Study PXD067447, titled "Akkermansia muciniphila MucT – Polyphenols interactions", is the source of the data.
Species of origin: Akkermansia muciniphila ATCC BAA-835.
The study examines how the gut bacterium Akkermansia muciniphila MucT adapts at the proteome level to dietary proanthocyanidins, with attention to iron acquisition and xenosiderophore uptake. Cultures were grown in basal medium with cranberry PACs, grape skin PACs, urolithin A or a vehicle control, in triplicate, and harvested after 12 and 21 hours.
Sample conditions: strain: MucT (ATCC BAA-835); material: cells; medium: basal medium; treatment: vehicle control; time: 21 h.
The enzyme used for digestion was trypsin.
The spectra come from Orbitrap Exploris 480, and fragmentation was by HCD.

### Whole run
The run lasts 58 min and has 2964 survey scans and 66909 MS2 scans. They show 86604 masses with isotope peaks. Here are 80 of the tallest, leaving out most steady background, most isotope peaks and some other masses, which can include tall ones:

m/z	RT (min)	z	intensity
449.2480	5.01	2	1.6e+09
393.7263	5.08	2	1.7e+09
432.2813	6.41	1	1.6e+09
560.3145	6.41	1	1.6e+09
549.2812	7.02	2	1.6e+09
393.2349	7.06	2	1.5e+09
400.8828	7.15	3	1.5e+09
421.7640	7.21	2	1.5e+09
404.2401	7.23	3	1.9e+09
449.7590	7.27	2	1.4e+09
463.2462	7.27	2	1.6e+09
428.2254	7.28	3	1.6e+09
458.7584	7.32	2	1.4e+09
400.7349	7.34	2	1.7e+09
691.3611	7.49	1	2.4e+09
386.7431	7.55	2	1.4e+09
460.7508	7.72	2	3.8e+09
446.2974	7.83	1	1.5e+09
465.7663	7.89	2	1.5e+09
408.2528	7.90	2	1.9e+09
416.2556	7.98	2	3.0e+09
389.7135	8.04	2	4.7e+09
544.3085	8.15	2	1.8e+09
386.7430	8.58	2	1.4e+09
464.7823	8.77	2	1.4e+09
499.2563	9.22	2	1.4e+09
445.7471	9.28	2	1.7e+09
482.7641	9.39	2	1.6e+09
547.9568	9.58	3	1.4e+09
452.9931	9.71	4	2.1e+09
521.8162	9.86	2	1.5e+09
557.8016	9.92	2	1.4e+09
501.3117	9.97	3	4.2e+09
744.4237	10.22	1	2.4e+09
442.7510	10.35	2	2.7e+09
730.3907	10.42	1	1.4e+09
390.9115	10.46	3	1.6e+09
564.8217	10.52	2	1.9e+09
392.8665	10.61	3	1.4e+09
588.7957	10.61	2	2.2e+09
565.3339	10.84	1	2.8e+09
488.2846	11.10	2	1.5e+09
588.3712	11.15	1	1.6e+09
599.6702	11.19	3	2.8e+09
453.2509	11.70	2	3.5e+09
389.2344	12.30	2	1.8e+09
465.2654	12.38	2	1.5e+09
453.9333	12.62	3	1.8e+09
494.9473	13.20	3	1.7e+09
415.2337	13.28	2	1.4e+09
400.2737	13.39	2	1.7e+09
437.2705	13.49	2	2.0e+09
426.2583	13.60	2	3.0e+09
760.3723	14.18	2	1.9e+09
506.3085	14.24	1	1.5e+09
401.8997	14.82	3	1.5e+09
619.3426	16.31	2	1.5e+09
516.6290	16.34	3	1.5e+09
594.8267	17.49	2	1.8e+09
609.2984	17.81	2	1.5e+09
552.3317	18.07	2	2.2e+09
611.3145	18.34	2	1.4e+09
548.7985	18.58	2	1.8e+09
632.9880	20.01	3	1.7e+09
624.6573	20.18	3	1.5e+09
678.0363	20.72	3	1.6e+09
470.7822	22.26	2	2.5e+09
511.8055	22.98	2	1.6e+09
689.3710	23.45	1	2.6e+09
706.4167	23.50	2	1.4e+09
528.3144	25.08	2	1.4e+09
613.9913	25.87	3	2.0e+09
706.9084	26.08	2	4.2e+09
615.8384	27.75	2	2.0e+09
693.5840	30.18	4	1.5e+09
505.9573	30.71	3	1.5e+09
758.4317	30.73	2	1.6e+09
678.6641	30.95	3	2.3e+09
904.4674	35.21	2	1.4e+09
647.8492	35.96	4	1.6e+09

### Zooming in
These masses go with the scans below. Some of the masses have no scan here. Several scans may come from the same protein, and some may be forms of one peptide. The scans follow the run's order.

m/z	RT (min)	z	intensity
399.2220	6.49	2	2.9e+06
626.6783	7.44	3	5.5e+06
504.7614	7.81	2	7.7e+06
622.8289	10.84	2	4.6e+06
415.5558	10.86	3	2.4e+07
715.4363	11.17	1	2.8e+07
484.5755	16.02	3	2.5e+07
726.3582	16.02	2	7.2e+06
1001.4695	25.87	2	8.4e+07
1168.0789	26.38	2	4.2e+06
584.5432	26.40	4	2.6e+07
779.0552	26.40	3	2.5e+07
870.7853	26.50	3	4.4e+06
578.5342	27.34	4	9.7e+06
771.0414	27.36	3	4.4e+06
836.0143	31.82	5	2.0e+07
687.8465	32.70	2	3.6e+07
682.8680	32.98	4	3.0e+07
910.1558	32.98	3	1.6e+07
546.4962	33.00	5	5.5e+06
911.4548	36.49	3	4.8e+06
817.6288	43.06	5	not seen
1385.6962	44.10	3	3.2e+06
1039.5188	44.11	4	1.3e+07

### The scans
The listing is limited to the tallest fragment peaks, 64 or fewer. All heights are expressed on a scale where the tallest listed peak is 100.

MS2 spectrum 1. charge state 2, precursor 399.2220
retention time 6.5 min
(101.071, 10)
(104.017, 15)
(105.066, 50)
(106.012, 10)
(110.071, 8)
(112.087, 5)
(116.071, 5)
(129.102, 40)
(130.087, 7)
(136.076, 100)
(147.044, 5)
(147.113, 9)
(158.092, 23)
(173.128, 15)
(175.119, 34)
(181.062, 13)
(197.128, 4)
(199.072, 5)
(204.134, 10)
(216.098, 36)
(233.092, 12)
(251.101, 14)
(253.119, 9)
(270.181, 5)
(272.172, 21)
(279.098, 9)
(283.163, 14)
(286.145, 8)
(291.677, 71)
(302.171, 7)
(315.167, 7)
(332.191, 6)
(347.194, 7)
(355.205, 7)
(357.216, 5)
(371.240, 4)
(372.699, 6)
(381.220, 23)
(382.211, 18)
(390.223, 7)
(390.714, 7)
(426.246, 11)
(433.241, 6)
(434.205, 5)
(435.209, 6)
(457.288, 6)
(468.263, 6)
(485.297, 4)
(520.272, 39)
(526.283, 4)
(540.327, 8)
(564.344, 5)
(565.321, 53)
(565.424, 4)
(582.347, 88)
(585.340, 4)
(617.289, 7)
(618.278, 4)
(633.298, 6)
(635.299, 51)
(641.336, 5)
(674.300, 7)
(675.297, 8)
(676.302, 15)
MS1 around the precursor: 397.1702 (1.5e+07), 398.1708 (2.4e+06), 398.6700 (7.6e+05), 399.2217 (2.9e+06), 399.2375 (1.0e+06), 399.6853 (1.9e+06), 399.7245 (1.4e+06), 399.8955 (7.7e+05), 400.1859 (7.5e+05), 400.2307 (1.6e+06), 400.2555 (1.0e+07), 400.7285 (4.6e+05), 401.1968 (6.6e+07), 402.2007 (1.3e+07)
Peak assignments:
  175.119 y1
  272.172 y2
  485.297 y4
  582.347 y5
  291.677 y5++
  216.098 b2
  158.092 y1-NH3
  468.263 y4-NH3
  565.321 y5-NH3
  283.163 y5-NH3++
  347.194 y6-NH3++
  199.072 b2-NH3
  390.714 precursor-NH3++
  101.071 immonium Q
  112.087 immonium R-NH3
Candidates:
- SQPGRPR	0.55
Protein: PUA domain containing protein (Amuc_1818, B2UN25), if the peptide is right
Likely interfering peptide: YDSTQGK/2 at m/z 399.69, with y1 147.113, y2 204.134, b2 279.098, y3 332.191, y4 433.241, y5 520.272, y6 635.299

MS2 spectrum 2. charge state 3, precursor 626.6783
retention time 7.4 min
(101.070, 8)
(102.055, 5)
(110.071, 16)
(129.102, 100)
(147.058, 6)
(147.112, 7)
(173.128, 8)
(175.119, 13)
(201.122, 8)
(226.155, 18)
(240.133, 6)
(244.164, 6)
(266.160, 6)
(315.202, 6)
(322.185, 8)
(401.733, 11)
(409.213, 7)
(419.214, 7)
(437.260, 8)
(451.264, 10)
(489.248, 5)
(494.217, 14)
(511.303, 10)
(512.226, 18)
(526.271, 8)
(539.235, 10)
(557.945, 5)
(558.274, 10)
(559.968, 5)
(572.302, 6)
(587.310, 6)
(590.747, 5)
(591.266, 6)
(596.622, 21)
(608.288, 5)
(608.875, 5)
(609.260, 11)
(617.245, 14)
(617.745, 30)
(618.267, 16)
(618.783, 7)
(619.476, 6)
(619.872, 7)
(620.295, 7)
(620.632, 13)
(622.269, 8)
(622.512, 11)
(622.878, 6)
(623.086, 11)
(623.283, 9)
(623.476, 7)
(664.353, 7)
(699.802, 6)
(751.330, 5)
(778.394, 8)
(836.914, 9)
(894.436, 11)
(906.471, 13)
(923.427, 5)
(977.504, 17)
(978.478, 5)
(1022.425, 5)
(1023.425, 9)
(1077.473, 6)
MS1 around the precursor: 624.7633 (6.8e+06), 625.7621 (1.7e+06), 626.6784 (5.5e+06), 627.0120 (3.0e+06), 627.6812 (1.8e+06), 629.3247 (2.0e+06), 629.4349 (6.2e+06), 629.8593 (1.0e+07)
Peak assignments:
  147.112 y1
  664.353 y7
  778.394 y8
  906.471 y10
  977.504 y11
  489.248 y11++
  587.310 y13++
  559.968 y18+++
  201.122 b2
  401.733 b8++
  451.264 b9++
  129.102 y1-H2O
  315.202 y3-NH3
  173.128 a2
  110.071 immonium H
Candidates:
- TVHKPAAPVAGANSASSGKK	0.90
Protein: ErfK/YbiS/YcfS/YnhG family protein (Amuc_0385, B2UNB2)

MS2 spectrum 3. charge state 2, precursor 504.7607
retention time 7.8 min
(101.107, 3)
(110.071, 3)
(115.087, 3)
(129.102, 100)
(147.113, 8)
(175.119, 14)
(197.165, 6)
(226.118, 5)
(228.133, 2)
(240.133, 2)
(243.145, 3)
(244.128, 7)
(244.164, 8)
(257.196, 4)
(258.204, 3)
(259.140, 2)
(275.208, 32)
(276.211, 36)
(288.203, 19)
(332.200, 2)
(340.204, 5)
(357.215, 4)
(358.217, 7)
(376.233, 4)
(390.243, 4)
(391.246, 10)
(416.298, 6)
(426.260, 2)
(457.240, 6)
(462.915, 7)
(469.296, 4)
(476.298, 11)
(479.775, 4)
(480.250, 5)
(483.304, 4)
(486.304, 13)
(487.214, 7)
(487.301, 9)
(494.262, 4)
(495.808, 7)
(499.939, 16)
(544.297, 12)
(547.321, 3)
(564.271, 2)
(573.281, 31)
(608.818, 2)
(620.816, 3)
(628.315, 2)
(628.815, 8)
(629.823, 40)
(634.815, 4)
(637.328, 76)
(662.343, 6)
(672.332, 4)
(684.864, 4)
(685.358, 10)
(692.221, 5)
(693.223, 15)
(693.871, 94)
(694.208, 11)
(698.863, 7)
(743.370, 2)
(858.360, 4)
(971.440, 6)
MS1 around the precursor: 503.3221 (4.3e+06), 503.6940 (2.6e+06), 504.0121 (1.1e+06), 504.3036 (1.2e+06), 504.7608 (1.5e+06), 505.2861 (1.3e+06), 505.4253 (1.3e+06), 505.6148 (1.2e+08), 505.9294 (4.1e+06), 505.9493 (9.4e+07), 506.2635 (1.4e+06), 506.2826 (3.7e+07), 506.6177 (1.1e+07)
Peak assignments:
  175.119 y1
  288.203 y2
  547.321 y5
  662.343 y6
  101.107 immonium K
Candidates:
- MSKDGTTIR	0.90
Protein: Transcriptional repressor NrdR (nrdR, B2UQD6)

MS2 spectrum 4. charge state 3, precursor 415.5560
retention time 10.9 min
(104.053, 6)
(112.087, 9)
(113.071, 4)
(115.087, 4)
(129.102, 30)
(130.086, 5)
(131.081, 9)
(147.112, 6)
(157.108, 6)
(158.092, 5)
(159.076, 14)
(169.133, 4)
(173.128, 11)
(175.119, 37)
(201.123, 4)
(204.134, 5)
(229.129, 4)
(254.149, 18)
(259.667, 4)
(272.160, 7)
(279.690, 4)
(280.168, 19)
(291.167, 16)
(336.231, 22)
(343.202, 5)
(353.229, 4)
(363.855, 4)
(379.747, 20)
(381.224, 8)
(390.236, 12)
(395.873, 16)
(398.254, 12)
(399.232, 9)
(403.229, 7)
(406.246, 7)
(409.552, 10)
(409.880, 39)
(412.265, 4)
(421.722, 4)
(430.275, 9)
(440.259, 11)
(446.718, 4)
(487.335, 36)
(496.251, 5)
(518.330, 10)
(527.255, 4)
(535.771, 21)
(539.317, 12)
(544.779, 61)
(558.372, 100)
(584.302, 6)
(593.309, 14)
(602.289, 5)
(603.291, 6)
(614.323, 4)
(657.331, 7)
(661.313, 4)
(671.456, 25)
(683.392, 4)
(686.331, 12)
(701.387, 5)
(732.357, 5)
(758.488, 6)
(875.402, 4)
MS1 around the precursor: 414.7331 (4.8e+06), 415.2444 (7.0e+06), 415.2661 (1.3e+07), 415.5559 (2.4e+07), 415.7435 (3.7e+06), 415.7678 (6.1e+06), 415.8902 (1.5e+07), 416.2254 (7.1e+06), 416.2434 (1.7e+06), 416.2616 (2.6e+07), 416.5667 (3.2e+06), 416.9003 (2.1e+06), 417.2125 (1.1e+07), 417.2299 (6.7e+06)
Peak assignments:
  175.119 y1
  403.229 y3
  280.168 y4++
  446.718 y7++
  496.251 y8++
  544.779 y9++
  353.229 b3
  440.259 b4
  686.331 b6
  421.722 b7++
  535.771 b9++
  157.108 y1-H2O
  158.092 y1-NH3
  657.331 y5-NH3
  875.402 y7-NH3
  527.255 b9-NH3++
  412.265 a4
  409.552 precursor-H2O+++
  409.880 precursor-NH3+++
  104.053 immonium M
  112.087 immonium R-NH3
Candidates:
- RPVSMDRLDR	0.99
Protein: Transcriptional repressor NrdR (nrdR, B2UQD6)
Likely interfering peptide: ASIAALRK/2 at m/z 415.27, with y1 147.112, b2 159.076, b3 272.160, y4 487.335, y5 558.372, y6 671.456, y7 758.488

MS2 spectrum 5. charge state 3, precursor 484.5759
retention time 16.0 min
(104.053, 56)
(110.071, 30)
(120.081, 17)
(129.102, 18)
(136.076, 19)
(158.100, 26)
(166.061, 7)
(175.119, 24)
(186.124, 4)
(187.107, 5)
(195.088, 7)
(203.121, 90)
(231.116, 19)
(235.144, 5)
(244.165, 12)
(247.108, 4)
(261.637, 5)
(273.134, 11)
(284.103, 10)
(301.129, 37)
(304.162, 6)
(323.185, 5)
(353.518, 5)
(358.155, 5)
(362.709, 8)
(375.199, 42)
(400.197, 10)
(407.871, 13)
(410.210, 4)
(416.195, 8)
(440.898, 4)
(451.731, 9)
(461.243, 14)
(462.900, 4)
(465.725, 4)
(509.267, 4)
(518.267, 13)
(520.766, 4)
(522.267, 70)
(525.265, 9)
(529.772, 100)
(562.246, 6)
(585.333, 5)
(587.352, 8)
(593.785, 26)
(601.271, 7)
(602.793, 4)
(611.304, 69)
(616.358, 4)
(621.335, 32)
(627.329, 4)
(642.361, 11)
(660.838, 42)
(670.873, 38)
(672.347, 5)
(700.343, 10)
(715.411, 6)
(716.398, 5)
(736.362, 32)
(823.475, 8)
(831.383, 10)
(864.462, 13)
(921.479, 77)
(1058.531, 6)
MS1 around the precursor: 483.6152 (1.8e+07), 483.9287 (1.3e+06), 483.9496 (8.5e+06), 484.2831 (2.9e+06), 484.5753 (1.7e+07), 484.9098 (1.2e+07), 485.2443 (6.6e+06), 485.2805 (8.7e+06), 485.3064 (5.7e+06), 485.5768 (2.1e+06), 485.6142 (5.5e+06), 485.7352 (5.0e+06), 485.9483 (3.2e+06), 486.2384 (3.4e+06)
Peak assignments:
  175.119 y1
  304.162 y2
  375.199 y3
  522.267 y4
  261.637 y4++
  621.335 y5
  736.362 y6
  864.462 y7
  921.479 y8
  461.243 y8++
  1058.531 y9
  529.772 y9++
  353.518 y9+++
  611.304 y10++
  407.871 y10+++
  660.838 y11++
  440.898 y11+++
  231.116 b2
  831.383 b7
  416.195 b7++
  465.725 b8++
  520.766 y9-H2O++
  602.793 y10-NH3++
  203.121 a2
  186.124 internal GK
  195.088 internal HG
  273.134 internal YH-CO
  301.129 internal YH
  323.185 internal HGK
  400.197 internal VYH
  104.053 immonium M
  110.071 immonium H
  120.081 immonium F
  136.076 immonium Y
Candidates:
- MVYHGKDVFAER	0.99
Protein: PUA domain containing protein (Amuc_1818, B2UN25)

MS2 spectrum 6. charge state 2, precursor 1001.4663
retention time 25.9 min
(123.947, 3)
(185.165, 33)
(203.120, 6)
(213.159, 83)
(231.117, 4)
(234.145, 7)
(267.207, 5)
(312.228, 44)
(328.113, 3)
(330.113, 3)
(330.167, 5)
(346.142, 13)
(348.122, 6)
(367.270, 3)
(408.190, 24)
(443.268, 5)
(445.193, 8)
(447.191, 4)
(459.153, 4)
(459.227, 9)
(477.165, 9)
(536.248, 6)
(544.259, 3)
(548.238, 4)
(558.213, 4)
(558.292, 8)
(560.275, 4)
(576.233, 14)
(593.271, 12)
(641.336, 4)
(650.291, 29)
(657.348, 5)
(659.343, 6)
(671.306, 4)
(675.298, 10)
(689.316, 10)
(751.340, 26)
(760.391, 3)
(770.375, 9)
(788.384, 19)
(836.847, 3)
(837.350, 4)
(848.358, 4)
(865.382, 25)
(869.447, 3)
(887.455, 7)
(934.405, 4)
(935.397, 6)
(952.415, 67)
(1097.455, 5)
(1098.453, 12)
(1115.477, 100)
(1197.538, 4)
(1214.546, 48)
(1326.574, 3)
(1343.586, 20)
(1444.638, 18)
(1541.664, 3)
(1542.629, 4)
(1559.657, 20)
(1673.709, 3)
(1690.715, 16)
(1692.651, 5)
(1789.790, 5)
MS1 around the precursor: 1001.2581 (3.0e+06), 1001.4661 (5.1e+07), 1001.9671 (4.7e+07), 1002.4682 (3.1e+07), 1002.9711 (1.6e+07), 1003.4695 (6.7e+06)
Peak assignments: no assignments
Candidates: unassigned

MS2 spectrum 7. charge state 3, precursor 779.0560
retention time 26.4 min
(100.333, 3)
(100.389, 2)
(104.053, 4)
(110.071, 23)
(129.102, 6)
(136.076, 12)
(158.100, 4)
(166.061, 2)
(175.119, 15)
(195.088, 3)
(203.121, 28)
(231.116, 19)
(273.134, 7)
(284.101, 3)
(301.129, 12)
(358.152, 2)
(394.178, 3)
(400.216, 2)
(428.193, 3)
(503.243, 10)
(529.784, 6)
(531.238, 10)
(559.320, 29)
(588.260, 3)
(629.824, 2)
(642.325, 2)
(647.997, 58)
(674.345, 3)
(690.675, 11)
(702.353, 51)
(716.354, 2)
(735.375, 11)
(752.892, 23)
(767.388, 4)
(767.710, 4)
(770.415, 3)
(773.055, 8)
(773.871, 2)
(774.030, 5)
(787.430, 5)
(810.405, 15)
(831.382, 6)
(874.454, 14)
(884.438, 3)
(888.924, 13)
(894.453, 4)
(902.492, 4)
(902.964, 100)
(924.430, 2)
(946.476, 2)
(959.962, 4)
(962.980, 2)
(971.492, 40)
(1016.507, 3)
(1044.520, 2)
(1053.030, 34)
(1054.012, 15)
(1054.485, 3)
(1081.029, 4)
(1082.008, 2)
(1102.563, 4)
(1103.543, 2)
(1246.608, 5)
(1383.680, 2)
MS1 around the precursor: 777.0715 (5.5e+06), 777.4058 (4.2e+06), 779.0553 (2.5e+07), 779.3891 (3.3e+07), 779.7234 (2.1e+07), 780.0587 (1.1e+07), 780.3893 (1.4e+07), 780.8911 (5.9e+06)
Relative to scan 5, this peptide measures about 883.44 Da heavier. Shared peaks include that scan's b2, b7 and y1. Moved by the same mass, divided by the ion's charge: scan 5's y8++ to 902.964 (y16++ here), y9++ to 971.492 (y17++ here), y9+++ to 647.997 (y17+++ here), y10++ to 1053.030 (y18++ here), y10+++ to 702.353 (y18+++ here).
Peak assignments:
  175.119 y1
  559.320 y5
  674.345 y6
  787.430 y7
  529.784 y9++
  629.824 y11++
  752.892 y13++
  810.405 y14++
  874.454 y15++
  902.964 y16++
  971.492 y17++
  647.997 y17+++
  1053.030 y18++
  702.353 y18+++
  1102.563 y19++
  735.375 y19+++
  231.116 b2
  394.178 b3
  531.238 b4
  588.260 b5
  716.354 b6
  831.382 b7
  888.924 b15++
  959.962 b17++
  1016.507 b18++
  1081.029 b19++
  400.216 y3-NH3
  894.453 y16-NH3++
  962.980 y17-NH3++
  1044.520 y18-NH3++
  203.121 a2
  503.243 a4
  773.055 precursor-H2O+++
  195.088 internal HG
  273.134 internal YH-CO
  301.129 internal YH
  358.152 internal YHG
  104.053 immonium M
  110.071 immonium H
  136.076 immonium Y
Candidates:
- MVYHGKDVFAERDLDAALER	0.99
Protein: PUA domain containing protein (Amuc_1818, B2UN25)

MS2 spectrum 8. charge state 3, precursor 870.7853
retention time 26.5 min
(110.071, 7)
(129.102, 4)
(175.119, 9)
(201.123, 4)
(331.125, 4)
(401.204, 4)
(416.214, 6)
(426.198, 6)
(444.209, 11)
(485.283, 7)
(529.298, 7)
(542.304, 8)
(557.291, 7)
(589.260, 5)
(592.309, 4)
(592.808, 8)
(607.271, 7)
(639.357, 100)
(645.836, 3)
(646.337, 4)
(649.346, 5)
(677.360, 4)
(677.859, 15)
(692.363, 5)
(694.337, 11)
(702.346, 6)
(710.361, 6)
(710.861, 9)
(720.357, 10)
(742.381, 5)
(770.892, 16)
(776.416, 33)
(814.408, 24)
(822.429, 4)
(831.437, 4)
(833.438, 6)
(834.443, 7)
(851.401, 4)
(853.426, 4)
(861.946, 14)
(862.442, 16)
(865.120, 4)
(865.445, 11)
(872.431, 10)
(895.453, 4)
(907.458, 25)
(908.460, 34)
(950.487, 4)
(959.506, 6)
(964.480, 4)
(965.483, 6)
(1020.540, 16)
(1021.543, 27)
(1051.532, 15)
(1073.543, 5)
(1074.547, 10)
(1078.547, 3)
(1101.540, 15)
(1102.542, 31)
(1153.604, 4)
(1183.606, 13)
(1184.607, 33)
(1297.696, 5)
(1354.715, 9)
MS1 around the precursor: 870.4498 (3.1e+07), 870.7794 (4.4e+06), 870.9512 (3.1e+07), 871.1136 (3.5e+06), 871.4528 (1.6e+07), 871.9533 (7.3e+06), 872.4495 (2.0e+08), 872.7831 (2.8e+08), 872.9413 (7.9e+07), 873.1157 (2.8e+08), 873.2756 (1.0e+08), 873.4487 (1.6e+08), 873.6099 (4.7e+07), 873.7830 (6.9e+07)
Peak assignments:
  175.119 y1
  694.337 y6
  822.429 y7
  950.487 y8
  1078.547 y9
  1153.604 b10
  645.836 b11++
  710.361 b12++
  720.357 y12-H2O++
  110.071 immonium H
  646.337 b11++ 13C
  710.861 b12++ 13C
Candidates:
- VVVRDGNWNIHELQQKPSGMFR	0.90
Protein: ErfK/YbiS/YcfS/YnhG family protein (Amuc_0385, B2UNB2)
Likely interfering peptide: ISGEGLYIMHPGPVNR/2 at m/z 870.45, with b2 201.123, b5 444.209, y4 485.283, y5 542.304, b6 557.291, y6 639.357, y7 776.416, b8 833.438, y8 907.458, b9 964.480, y9 1020.540, b10 1101.540, y10 1183.606

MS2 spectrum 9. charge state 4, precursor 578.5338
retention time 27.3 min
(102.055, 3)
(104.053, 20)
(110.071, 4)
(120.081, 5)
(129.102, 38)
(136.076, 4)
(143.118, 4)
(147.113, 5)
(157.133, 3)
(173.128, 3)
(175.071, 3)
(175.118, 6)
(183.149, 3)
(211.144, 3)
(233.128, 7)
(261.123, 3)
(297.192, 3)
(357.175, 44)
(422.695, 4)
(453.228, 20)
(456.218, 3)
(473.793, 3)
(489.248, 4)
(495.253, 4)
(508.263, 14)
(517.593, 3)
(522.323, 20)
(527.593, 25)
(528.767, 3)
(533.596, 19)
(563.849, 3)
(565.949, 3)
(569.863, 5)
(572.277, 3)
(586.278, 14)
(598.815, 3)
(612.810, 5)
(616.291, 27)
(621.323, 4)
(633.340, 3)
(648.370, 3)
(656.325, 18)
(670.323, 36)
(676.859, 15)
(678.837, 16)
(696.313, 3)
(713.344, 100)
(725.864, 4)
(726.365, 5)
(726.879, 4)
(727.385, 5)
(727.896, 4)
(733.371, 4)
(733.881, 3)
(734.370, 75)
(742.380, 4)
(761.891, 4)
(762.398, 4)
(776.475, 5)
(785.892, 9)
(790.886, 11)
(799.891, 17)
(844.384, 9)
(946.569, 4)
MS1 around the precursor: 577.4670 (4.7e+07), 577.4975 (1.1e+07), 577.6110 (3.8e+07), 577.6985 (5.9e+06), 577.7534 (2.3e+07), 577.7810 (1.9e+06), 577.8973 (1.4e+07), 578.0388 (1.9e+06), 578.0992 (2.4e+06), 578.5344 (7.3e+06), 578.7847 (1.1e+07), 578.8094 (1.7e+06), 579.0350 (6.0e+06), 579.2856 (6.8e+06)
Peak assignments:
  175.118 y1
  453.228 y3
  616.291 y4
  713.344 y5
  357.175 y5++
  844.384 y6
  422.695 y6++
  456.218 b4
  586.278 b10++
  670.323 b12++
  734.370 b13++
  799.891 b14++
  533.596 b14+++
  565.949 b15+++
  696.313 y5-NH3
  790.886 b14-H2O++
  175.071 a2
  233.128 internal PY-CO
  261.123 internal PY
  297.192 internal PAK
  102.055 immonium E
  104.053 immonium M
  120.081 immonium F
  136.076 immonium Y
Candidates:
- DSPRPGERFEPAKMPYFMR	0.90
Protein: ErfK/YbiS/YcfS/YnhG family protein (Amuc_0385, B2UNB2)

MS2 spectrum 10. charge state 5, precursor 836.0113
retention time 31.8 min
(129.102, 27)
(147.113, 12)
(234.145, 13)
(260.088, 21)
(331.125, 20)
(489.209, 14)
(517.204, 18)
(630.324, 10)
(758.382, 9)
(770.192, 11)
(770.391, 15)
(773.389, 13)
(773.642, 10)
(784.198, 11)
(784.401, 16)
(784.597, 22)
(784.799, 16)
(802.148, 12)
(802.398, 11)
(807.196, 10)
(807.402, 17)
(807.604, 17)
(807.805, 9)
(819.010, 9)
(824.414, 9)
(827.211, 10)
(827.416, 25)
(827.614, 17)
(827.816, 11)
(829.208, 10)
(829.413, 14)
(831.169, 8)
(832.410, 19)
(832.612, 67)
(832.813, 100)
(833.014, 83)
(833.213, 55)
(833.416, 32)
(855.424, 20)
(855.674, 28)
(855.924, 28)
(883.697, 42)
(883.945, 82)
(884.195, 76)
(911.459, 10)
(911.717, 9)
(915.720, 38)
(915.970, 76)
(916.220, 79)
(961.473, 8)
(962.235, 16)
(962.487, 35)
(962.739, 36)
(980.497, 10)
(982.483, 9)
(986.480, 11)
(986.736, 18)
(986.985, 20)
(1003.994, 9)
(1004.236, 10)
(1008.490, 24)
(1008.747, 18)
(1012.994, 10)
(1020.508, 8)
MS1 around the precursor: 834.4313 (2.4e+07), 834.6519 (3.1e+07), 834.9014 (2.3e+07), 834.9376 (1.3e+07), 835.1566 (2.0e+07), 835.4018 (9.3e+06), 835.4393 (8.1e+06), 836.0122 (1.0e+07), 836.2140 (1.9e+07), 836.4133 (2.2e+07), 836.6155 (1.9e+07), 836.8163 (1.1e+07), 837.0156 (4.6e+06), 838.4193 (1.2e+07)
Peak assignments: no assignments
Candidates: none found

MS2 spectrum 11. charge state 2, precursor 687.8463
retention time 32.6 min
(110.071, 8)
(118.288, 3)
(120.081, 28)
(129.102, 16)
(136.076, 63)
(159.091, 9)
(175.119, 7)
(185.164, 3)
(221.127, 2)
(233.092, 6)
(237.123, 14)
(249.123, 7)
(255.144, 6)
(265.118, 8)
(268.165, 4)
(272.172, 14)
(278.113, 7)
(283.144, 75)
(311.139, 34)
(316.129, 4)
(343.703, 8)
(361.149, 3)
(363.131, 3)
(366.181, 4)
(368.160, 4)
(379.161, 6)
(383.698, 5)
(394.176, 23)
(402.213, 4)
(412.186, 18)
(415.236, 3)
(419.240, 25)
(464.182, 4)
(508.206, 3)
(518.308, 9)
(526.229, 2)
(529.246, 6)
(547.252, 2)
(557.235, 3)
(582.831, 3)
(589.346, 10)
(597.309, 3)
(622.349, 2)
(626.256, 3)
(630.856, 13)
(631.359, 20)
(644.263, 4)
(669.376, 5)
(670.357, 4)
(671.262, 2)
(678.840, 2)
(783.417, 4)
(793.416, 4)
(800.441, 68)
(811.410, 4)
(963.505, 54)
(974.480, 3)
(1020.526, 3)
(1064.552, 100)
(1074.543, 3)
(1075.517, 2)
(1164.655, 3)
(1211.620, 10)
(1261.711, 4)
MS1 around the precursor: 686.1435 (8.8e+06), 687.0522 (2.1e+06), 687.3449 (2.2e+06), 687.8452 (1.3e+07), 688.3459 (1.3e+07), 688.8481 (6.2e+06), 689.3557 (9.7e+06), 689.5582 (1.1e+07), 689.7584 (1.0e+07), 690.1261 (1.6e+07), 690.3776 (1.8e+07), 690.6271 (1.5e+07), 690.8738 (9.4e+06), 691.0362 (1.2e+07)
Peak assignments:
  175.119 y1
  272.172 y2
  419.240 y3
  518.308 y4
  589.346 y5
  343.703 y6++
  800.441 y7
  963.505 y8
  1064.552 y9
  1211.620 y10
  311.139 b2
  412.186 b3
  255.144 y2-NH3
  402.213 y3-NH3
  669.376 y6-NH3
  783.417 y7-NH3
  597.309 y10-H2O++
  394.176 b3-H2O
  557.235 b4-H2O
  283.144 a2
  678.840 precursor-H2O++
  221.127 internal FT-CO
  237.123 internal TY-CO
  249.123 internal FT
  265.118 internal TY
  268.165 internal PAV
  278.113 internal YN
  361.149 internal TYN-H2O
  379.161 internal TYN
  415.236 internal PAVF
  526.229 internal FTYN
  120.081 immonium F
  136.076 immonium Y
Candidates:
- YFTYNPAVFPR	0.99
Protein: PUA domain containing protein (Amuc_1818, B2UN25)

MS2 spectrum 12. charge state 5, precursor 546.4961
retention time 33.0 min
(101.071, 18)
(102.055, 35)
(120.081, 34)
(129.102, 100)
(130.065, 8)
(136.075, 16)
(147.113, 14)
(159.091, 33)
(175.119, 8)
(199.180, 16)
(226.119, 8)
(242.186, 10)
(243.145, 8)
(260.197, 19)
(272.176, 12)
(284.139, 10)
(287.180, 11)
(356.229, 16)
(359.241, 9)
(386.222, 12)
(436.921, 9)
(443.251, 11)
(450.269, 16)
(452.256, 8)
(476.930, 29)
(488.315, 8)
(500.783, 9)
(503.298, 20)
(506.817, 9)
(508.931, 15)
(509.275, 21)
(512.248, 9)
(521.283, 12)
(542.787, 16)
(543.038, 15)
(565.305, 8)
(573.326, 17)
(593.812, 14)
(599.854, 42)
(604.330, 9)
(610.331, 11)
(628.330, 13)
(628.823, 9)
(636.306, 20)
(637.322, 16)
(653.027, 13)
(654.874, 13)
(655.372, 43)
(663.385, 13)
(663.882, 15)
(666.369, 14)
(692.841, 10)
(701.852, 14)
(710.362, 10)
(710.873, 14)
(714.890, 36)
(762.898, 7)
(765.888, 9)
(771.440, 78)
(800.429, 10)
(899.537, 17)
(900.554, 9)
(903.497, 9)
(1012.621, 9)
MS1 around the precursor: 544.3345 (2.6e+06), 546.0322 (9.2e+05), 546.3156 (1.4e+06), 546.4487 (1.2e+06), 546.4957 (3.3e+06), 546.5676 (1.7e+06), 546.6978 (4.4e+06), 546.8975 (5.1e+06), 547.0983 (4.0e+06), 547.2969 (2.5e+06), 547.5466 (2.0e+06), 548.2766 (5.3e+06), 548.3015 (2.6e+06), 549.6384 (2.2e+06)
Peak assignments:
  147.113 y1
  260.197 y2
  771.440 y6
  386.222 y6++
  899.537 y7
  450.269 y7++
  1012.621 y8
  506.817 y8++
  599.854 y9++
  663.882 y10++
  800.429 y13++
  243.145 b2
  356.229 b3
  503.298 b4
  903.497 b8
  452.256 b8++
  500.783 b9++
  565.305 b10++
  593.812 b11++
  701.852 b13++
  765.888 b14++
  129.102 y1-H2O
  242.186 y2-H2O
  654.874 y10-H2O++
  655.372 y10-NH3++
  226.119 b2-NH3
  443.251 b8-H2O++
  628.330 b12-H2O++
  628.823 b12-NH3++
  692.841 b13-H2O++
  284.139 internal PW
  512.248 internal PWVE
  101.071 immonium Q
  102.055 immonium E
  120.081 immonium F
  159.091 immonium W
Candidates:
- KNLFANKSPEGSEQWLKPWVELK	0.99
Protein: PUA domain containing protein (Amuc_1818, B2UN25)

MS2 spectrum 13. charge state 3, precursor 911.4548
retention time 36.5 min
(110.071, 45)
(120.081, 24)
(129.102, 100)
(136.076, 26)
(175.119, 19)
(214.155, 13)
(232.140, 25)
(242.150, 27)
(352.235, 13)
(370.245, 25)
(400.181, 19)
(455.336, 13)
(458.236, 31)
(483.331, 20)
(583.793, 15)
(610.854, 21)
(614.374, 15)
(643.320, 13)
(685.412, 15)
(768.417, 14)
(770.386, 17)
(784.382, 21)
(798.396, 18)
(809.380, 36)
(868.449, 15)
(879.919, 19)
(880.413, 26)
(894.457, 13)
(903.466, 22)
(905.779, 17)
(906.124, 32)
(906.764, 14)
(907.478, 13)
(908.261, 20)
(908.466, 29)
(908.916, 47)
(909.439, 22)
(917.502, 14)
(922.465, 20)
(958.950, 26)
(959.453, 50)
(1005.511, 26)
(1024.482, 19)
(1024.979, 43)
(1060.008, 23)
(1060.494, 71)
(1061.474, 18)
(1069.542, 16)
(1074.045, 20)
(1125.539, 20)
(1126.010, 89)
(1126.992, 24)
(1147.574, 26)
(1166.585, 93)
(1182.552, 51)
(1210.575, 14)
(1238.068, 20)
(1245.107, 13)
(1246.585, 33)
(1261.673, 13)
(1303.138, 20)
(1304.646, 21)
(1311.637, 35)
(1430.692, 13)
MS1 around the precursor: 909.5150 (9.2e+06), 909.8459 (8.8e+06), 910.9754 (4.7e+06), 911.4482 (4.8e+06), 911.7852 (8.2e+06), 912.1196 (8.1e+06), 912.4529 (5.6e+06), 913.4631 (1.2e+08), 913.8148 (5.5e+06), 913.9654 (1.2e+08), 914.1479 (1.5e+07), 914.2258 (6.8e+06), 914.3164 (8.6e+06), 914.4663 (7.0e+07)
Peak assignments:
  175.119 y1
  232.140 y2
  458.236 y4
  809.380 y7
  922.465 y8
  1069.542 y9
  1166.585 y10
  583.793 y10++
  879.919 y15++
  958.950 y17++
  1024.482 y18++
  1060.008 y19++
  370.245 b3
  483.331 b4
  614.374 b5
  685.412 b6
  917.502 b8
  643.320 y11-H2O++
  352.235 b3-H2O
  455.336 a4
  905.779 precursor-NH3+++
  110.071 immonium H
  120.081 immonium F
  136.076 immonium Y
  959.453 y17++ 13C
  1024.979 y18++ 13C
Candidates:
- KLQIMAMTGPGWDHPFLSTYPEGR	0.99
Protein: PUA domain containing protein (Amuc_1818, B2UN25)

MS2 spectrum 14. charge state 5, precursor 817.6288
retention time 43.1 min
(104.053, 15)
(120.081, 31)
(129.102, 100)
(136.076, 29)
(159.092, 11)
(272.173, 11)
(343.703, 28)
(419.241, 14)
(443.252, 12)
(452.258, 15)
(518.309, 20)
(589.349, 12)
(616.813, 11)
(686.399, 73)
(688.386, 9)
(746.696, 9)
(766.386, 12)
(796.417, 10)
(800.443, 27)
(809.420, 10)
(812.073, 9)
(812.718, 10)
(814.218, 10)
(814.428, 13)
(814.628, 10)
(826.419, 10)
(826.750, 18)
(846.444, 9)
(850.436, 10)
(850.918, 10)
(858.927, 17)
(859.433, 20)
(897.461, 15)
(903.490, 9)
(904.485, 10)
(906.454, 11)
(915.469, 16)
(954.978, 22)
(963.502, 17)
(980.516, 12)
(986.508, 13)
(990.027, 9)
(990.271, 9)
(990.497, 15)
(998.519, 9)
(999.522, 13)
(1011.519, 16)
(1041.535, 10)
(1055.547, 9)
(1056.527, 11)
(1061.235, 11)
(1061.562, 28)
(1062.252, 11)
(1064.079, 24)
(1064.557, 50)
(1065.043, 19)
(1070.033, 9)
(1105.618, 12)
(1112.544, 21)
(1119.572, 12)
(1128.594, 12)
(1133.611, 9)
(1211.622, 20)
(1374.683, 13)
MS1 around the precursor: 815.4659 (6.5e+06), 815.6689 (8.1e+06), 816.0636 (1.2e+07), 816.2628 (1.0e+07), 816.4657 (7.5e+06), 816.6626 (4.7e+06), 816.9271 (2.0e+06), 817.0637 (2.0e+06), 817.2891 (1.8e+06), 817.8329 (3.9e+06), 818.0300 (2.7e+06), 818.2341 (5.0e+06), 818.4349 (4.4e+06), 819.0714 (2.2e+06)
Compared with scan 11, the neutral mass is about 2709.43 Da heavier. Recurring here: scan 11's y3, y4, y5, y6++, y7, y8, y9 and y10.
Peak assignments:
  272.173 y2
  419.241 y3
  518.309 y4
  589.349 y5
  686.399 y6
  343.703 y6++
  800.443 y7
  963.502 y8
  1064.557 y9
  1211.622 y10
  1374.683 y11
  688.386 b6
  452.258 b8++
  858.927 b15++
  915.469 b16++
  1055.547 y17-NH3++
  443.252 b8-H2O++
  906.454 b16-H2O++
  814.218 precursor-NH3^5
  120.081 immonium F
  136.076 immonium Y
  159.092 immonium W
  859.433 b15++ 13C
Candidates:
- KNLFANKSPEGSEQWLKPWVELKYFTYNPAVFPR	0.90
Protein: PUA domain containing protein (Amuc_1818, B2UN25)

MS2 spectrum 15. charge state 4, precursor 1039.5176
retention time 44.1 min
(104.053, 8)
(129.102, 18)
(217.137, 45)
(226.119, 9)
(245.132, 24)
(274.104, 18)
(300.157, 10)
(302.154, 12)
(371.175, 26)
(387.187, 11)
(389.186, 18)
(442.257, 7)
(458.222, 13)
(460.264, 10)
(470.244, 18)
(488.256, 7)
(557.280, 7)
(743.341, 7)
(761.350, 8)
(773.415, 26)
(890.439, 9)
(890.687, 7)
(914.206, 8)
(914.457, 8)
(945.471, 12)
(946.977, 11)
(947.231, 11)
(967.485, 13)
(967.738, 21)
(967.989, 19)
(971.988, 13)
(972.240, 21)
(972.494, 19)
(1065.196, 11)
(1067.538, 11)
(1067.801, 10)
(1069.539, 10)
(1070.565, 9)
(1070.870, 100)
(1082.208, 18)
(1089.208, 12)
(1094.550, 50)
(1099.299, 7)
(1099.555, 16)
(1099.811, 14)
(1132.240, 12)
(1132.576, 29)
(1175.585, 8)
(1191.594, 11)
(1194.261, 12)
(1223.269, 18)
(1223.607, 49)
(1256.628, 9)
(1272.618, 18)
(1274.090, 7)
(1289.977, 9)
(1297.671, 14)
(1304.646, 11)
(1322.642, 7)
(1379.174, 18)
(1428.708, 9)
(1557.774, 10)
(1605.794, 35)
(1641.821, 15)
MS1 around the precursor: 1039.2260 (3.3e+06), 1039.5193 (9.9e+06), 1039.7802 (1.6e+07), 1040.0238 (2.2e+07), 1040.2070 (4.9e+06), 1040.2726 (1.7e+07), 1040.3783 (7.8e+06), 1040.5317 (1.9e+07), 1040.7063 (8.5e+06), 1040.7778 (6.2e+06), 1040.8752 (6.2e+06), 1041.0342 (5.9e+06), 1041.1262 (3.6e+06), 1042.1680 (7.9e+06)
Peak assignments:
  1272.618 y22++
  1379.174 y24++
  1428.708 y25++
  1070.870 y29+++
  1094.550 y30+++
  1132.240 y31+++
  1194.261 y33+++
  1223.269 y34+++
  245.132 b2
  302.154 b3
  389.186 b4
  488.256 b5
  761.350 b8
  945.471 b10
  1099.555 b12
  1605.794 b31++
  371.175 b4-H2O
  470.244 b5-H2O
  557.280 b6-H2O
  743.341 b8-H2O
  217.137 a2
  226.119 internal APG
  274.104 internal SGE
  300.157 internal GEI
  387.187 internal SGEI
  104.053 immonium M
  1132.576 y31+++ 13C
  1223.607 y34+++ 13C
Candidates:
- MLGSVSGEIAPGSLVNVYDKNGELFGAGFWNESSRTPLR	0.90
Protein: PUA domain containing protein (Amuc_1818, B2UN25)

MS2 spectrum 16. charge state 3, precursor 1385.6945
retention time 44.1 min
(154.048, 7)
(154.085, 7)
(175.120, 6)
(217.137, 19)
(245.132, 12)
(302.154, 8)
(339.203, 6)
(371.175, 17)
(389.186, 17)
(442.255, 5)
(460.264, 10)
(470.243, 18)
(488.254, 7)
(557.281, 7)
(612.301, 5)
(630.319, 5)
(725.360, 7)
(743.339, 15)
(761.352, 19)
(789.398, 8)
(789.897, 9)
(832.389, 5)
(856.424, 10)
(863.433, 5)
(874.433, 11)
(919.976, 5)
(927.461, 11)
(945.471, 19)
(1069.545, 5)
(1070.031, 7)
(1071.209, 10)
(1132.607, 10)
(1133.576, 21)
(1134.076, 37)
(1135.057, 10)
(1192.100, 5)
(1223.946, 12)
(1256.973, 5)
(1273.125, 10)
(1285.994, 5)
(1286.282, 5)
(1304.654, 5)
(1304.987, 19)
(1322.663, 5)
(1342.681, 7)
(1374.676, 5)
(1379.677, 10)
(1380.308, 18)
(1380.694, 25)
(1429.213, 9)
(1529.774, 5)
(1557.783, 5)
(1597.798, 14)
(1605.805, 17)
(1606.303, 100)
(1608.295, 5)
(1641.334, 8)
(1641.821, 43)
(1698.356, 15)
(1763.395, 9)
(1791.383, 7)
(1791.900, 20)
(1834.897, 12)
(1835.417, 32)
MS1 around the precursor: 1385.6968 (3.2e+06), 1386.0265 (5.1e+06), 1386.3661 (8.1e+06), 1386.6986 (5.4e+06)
Same neutral mass as scan 15, in a different charge state and at about the same time. Shared peaks include scan 15's b2, b3, b4, b5, b8, b10 and b31++.
Peak assignments:
  175.120 y1
  725.360 y12++
  789.398 y14++
  1069.545 y19++
  1133.576 y20++
  1641.334 y30++
  245.132 b2
  302.154 b3
  389.186 b4
  488.254 b5
  761.352 b8
  874.433 b9
  945.471 b10
  1605.805 b31++
  1835.417 b35++
  1374.676 y11-H2O
  371.175 b4-H2O
  470.243 b5-H2O
  557.281 b6-H2O
  743.339 b8-H2O
  856.424 b9-H2O
  927.461 b10-H2O
  217.137 a2
  460.264 a5
  1379.677 precursor-H2O+++
  339.203 internal IAPG
  789.897 y14++ 13C
  1134.076 y20++ 13C
Candidates:
- MLGSVSGEIAPGSLVNVYDKNGELFGAGFWNESSRTPLR	0.90
Protein: PUA domain containing protein (Amuc_1818, B2UN25)

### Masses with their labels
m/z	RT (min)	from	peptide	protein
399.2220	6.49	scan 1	SQPGRPR (uncertain)	PUA domain containing protein (B2UN25), if the peptide is right
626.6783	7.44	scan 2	TVHKPAAPVAGANSASSGKK	ErfK/YbiS/YcfS/YnhG family protein (B2UNB2)
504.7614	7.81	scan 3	MSKDGTTIR	nrdR
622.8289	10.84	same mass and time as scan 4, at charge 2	RPVSMDRLDR	nrdR
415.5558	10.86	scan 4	RPVSMDRLDR	nrdR
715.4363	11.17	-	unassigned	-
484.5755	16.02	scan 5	MVYHGKDVFAER	PUA domain containing protein (B2UN25)
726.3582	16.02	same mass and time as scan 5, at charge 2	MVYHGKDVFAER	PUA domain containing protein (B2UN25)
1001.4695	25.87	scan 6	unassigned	-
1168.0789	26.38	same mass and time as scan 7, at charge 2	MVYHGKDVFAERDLDAALER	PUA domain containing protein (B2UN25)
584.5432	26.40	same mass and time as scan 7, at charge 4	MVYHGKDVFAERDLDAALER	PUA domain containing protein (B2UN25)
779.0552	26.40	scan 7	MVYHGKDVFAERDLDAALER	PUA domain containing protein (B2UN25)
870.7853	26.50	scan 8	VVVRDGNWNIHELQQKPSGMFR	ErfK/YbiS/YcfS/YnhG family protein (B2UNB2)
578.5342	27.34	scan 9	DSPRPGERFEPAKMPYFMR	ErfK/YbiS/YcfS/YnhG family protein (B2UNB2)
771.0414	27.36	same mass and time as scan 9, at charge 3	DSPRPGERFEPAKMPYFMR	ErfK/YbiS/YcfS/YnhG family protein (B2UNB2)
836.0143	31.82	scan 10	unassigned	-
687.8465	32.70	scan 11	YFTYNPAVFPR	PUA domain containing protein (B2UN25)
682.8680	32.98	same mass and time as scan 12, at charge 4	KNLFANKSPEGSEQWLKPWVELK	PUA domain containing protein (B2UN25)
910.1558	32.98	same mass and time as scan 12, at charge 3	KNLFANKSPEGSEQWLKPWVELK	PUA domain containing protein (B2UN25)
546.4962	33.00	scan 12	KNLFANKSPEGSEQWLKPWVELK	PUA domain containing protein (B2UN25)
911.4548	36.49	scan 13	KLQIMAMTGPGWDHPFLSTYPEGR	PUA domain containing protein (B2UN25)
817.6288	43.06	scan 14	KNLFANKSPEGSEQWLKPWVELKYFTYNPAVFPR	PUA domain containing protein (B2UN25)
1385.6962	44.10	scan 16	MLGSVSGEIAPGSLVNVYDKNGELFGAGFWNESSRTPLR	PUA domain containing protein (B2UN25)
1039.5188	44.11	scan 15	MLGSVSGEIAPGSLVNVYDKNGELFGAGFWNESSRTPLR	PUA domain containing protein (B2UN25)

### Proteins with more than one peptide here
- Scans 2, 8 and 9: 3 peptides of ErfK/YbiS/YcfS/YnhG family protein (Amuc_0385, B2UNB2). These scans cover residues 144-162 and 204-245 of its 292 residues.
- Scans 3 and 4: 2 peptides of Transcriptional repressor NrdR (nrdR, B2UQD6). These scans cover residues 18-26 and 77-86 of its 163 residues.
- Scans 5, 7, 11, 12, 13, 14, 15 and 16: 7 peptides of PUA domain containing protein (Amuc_1818, B2UN25). These scans cover residues 32-124 and 400-423 of its 433 residues. Scan 1 may belong here too.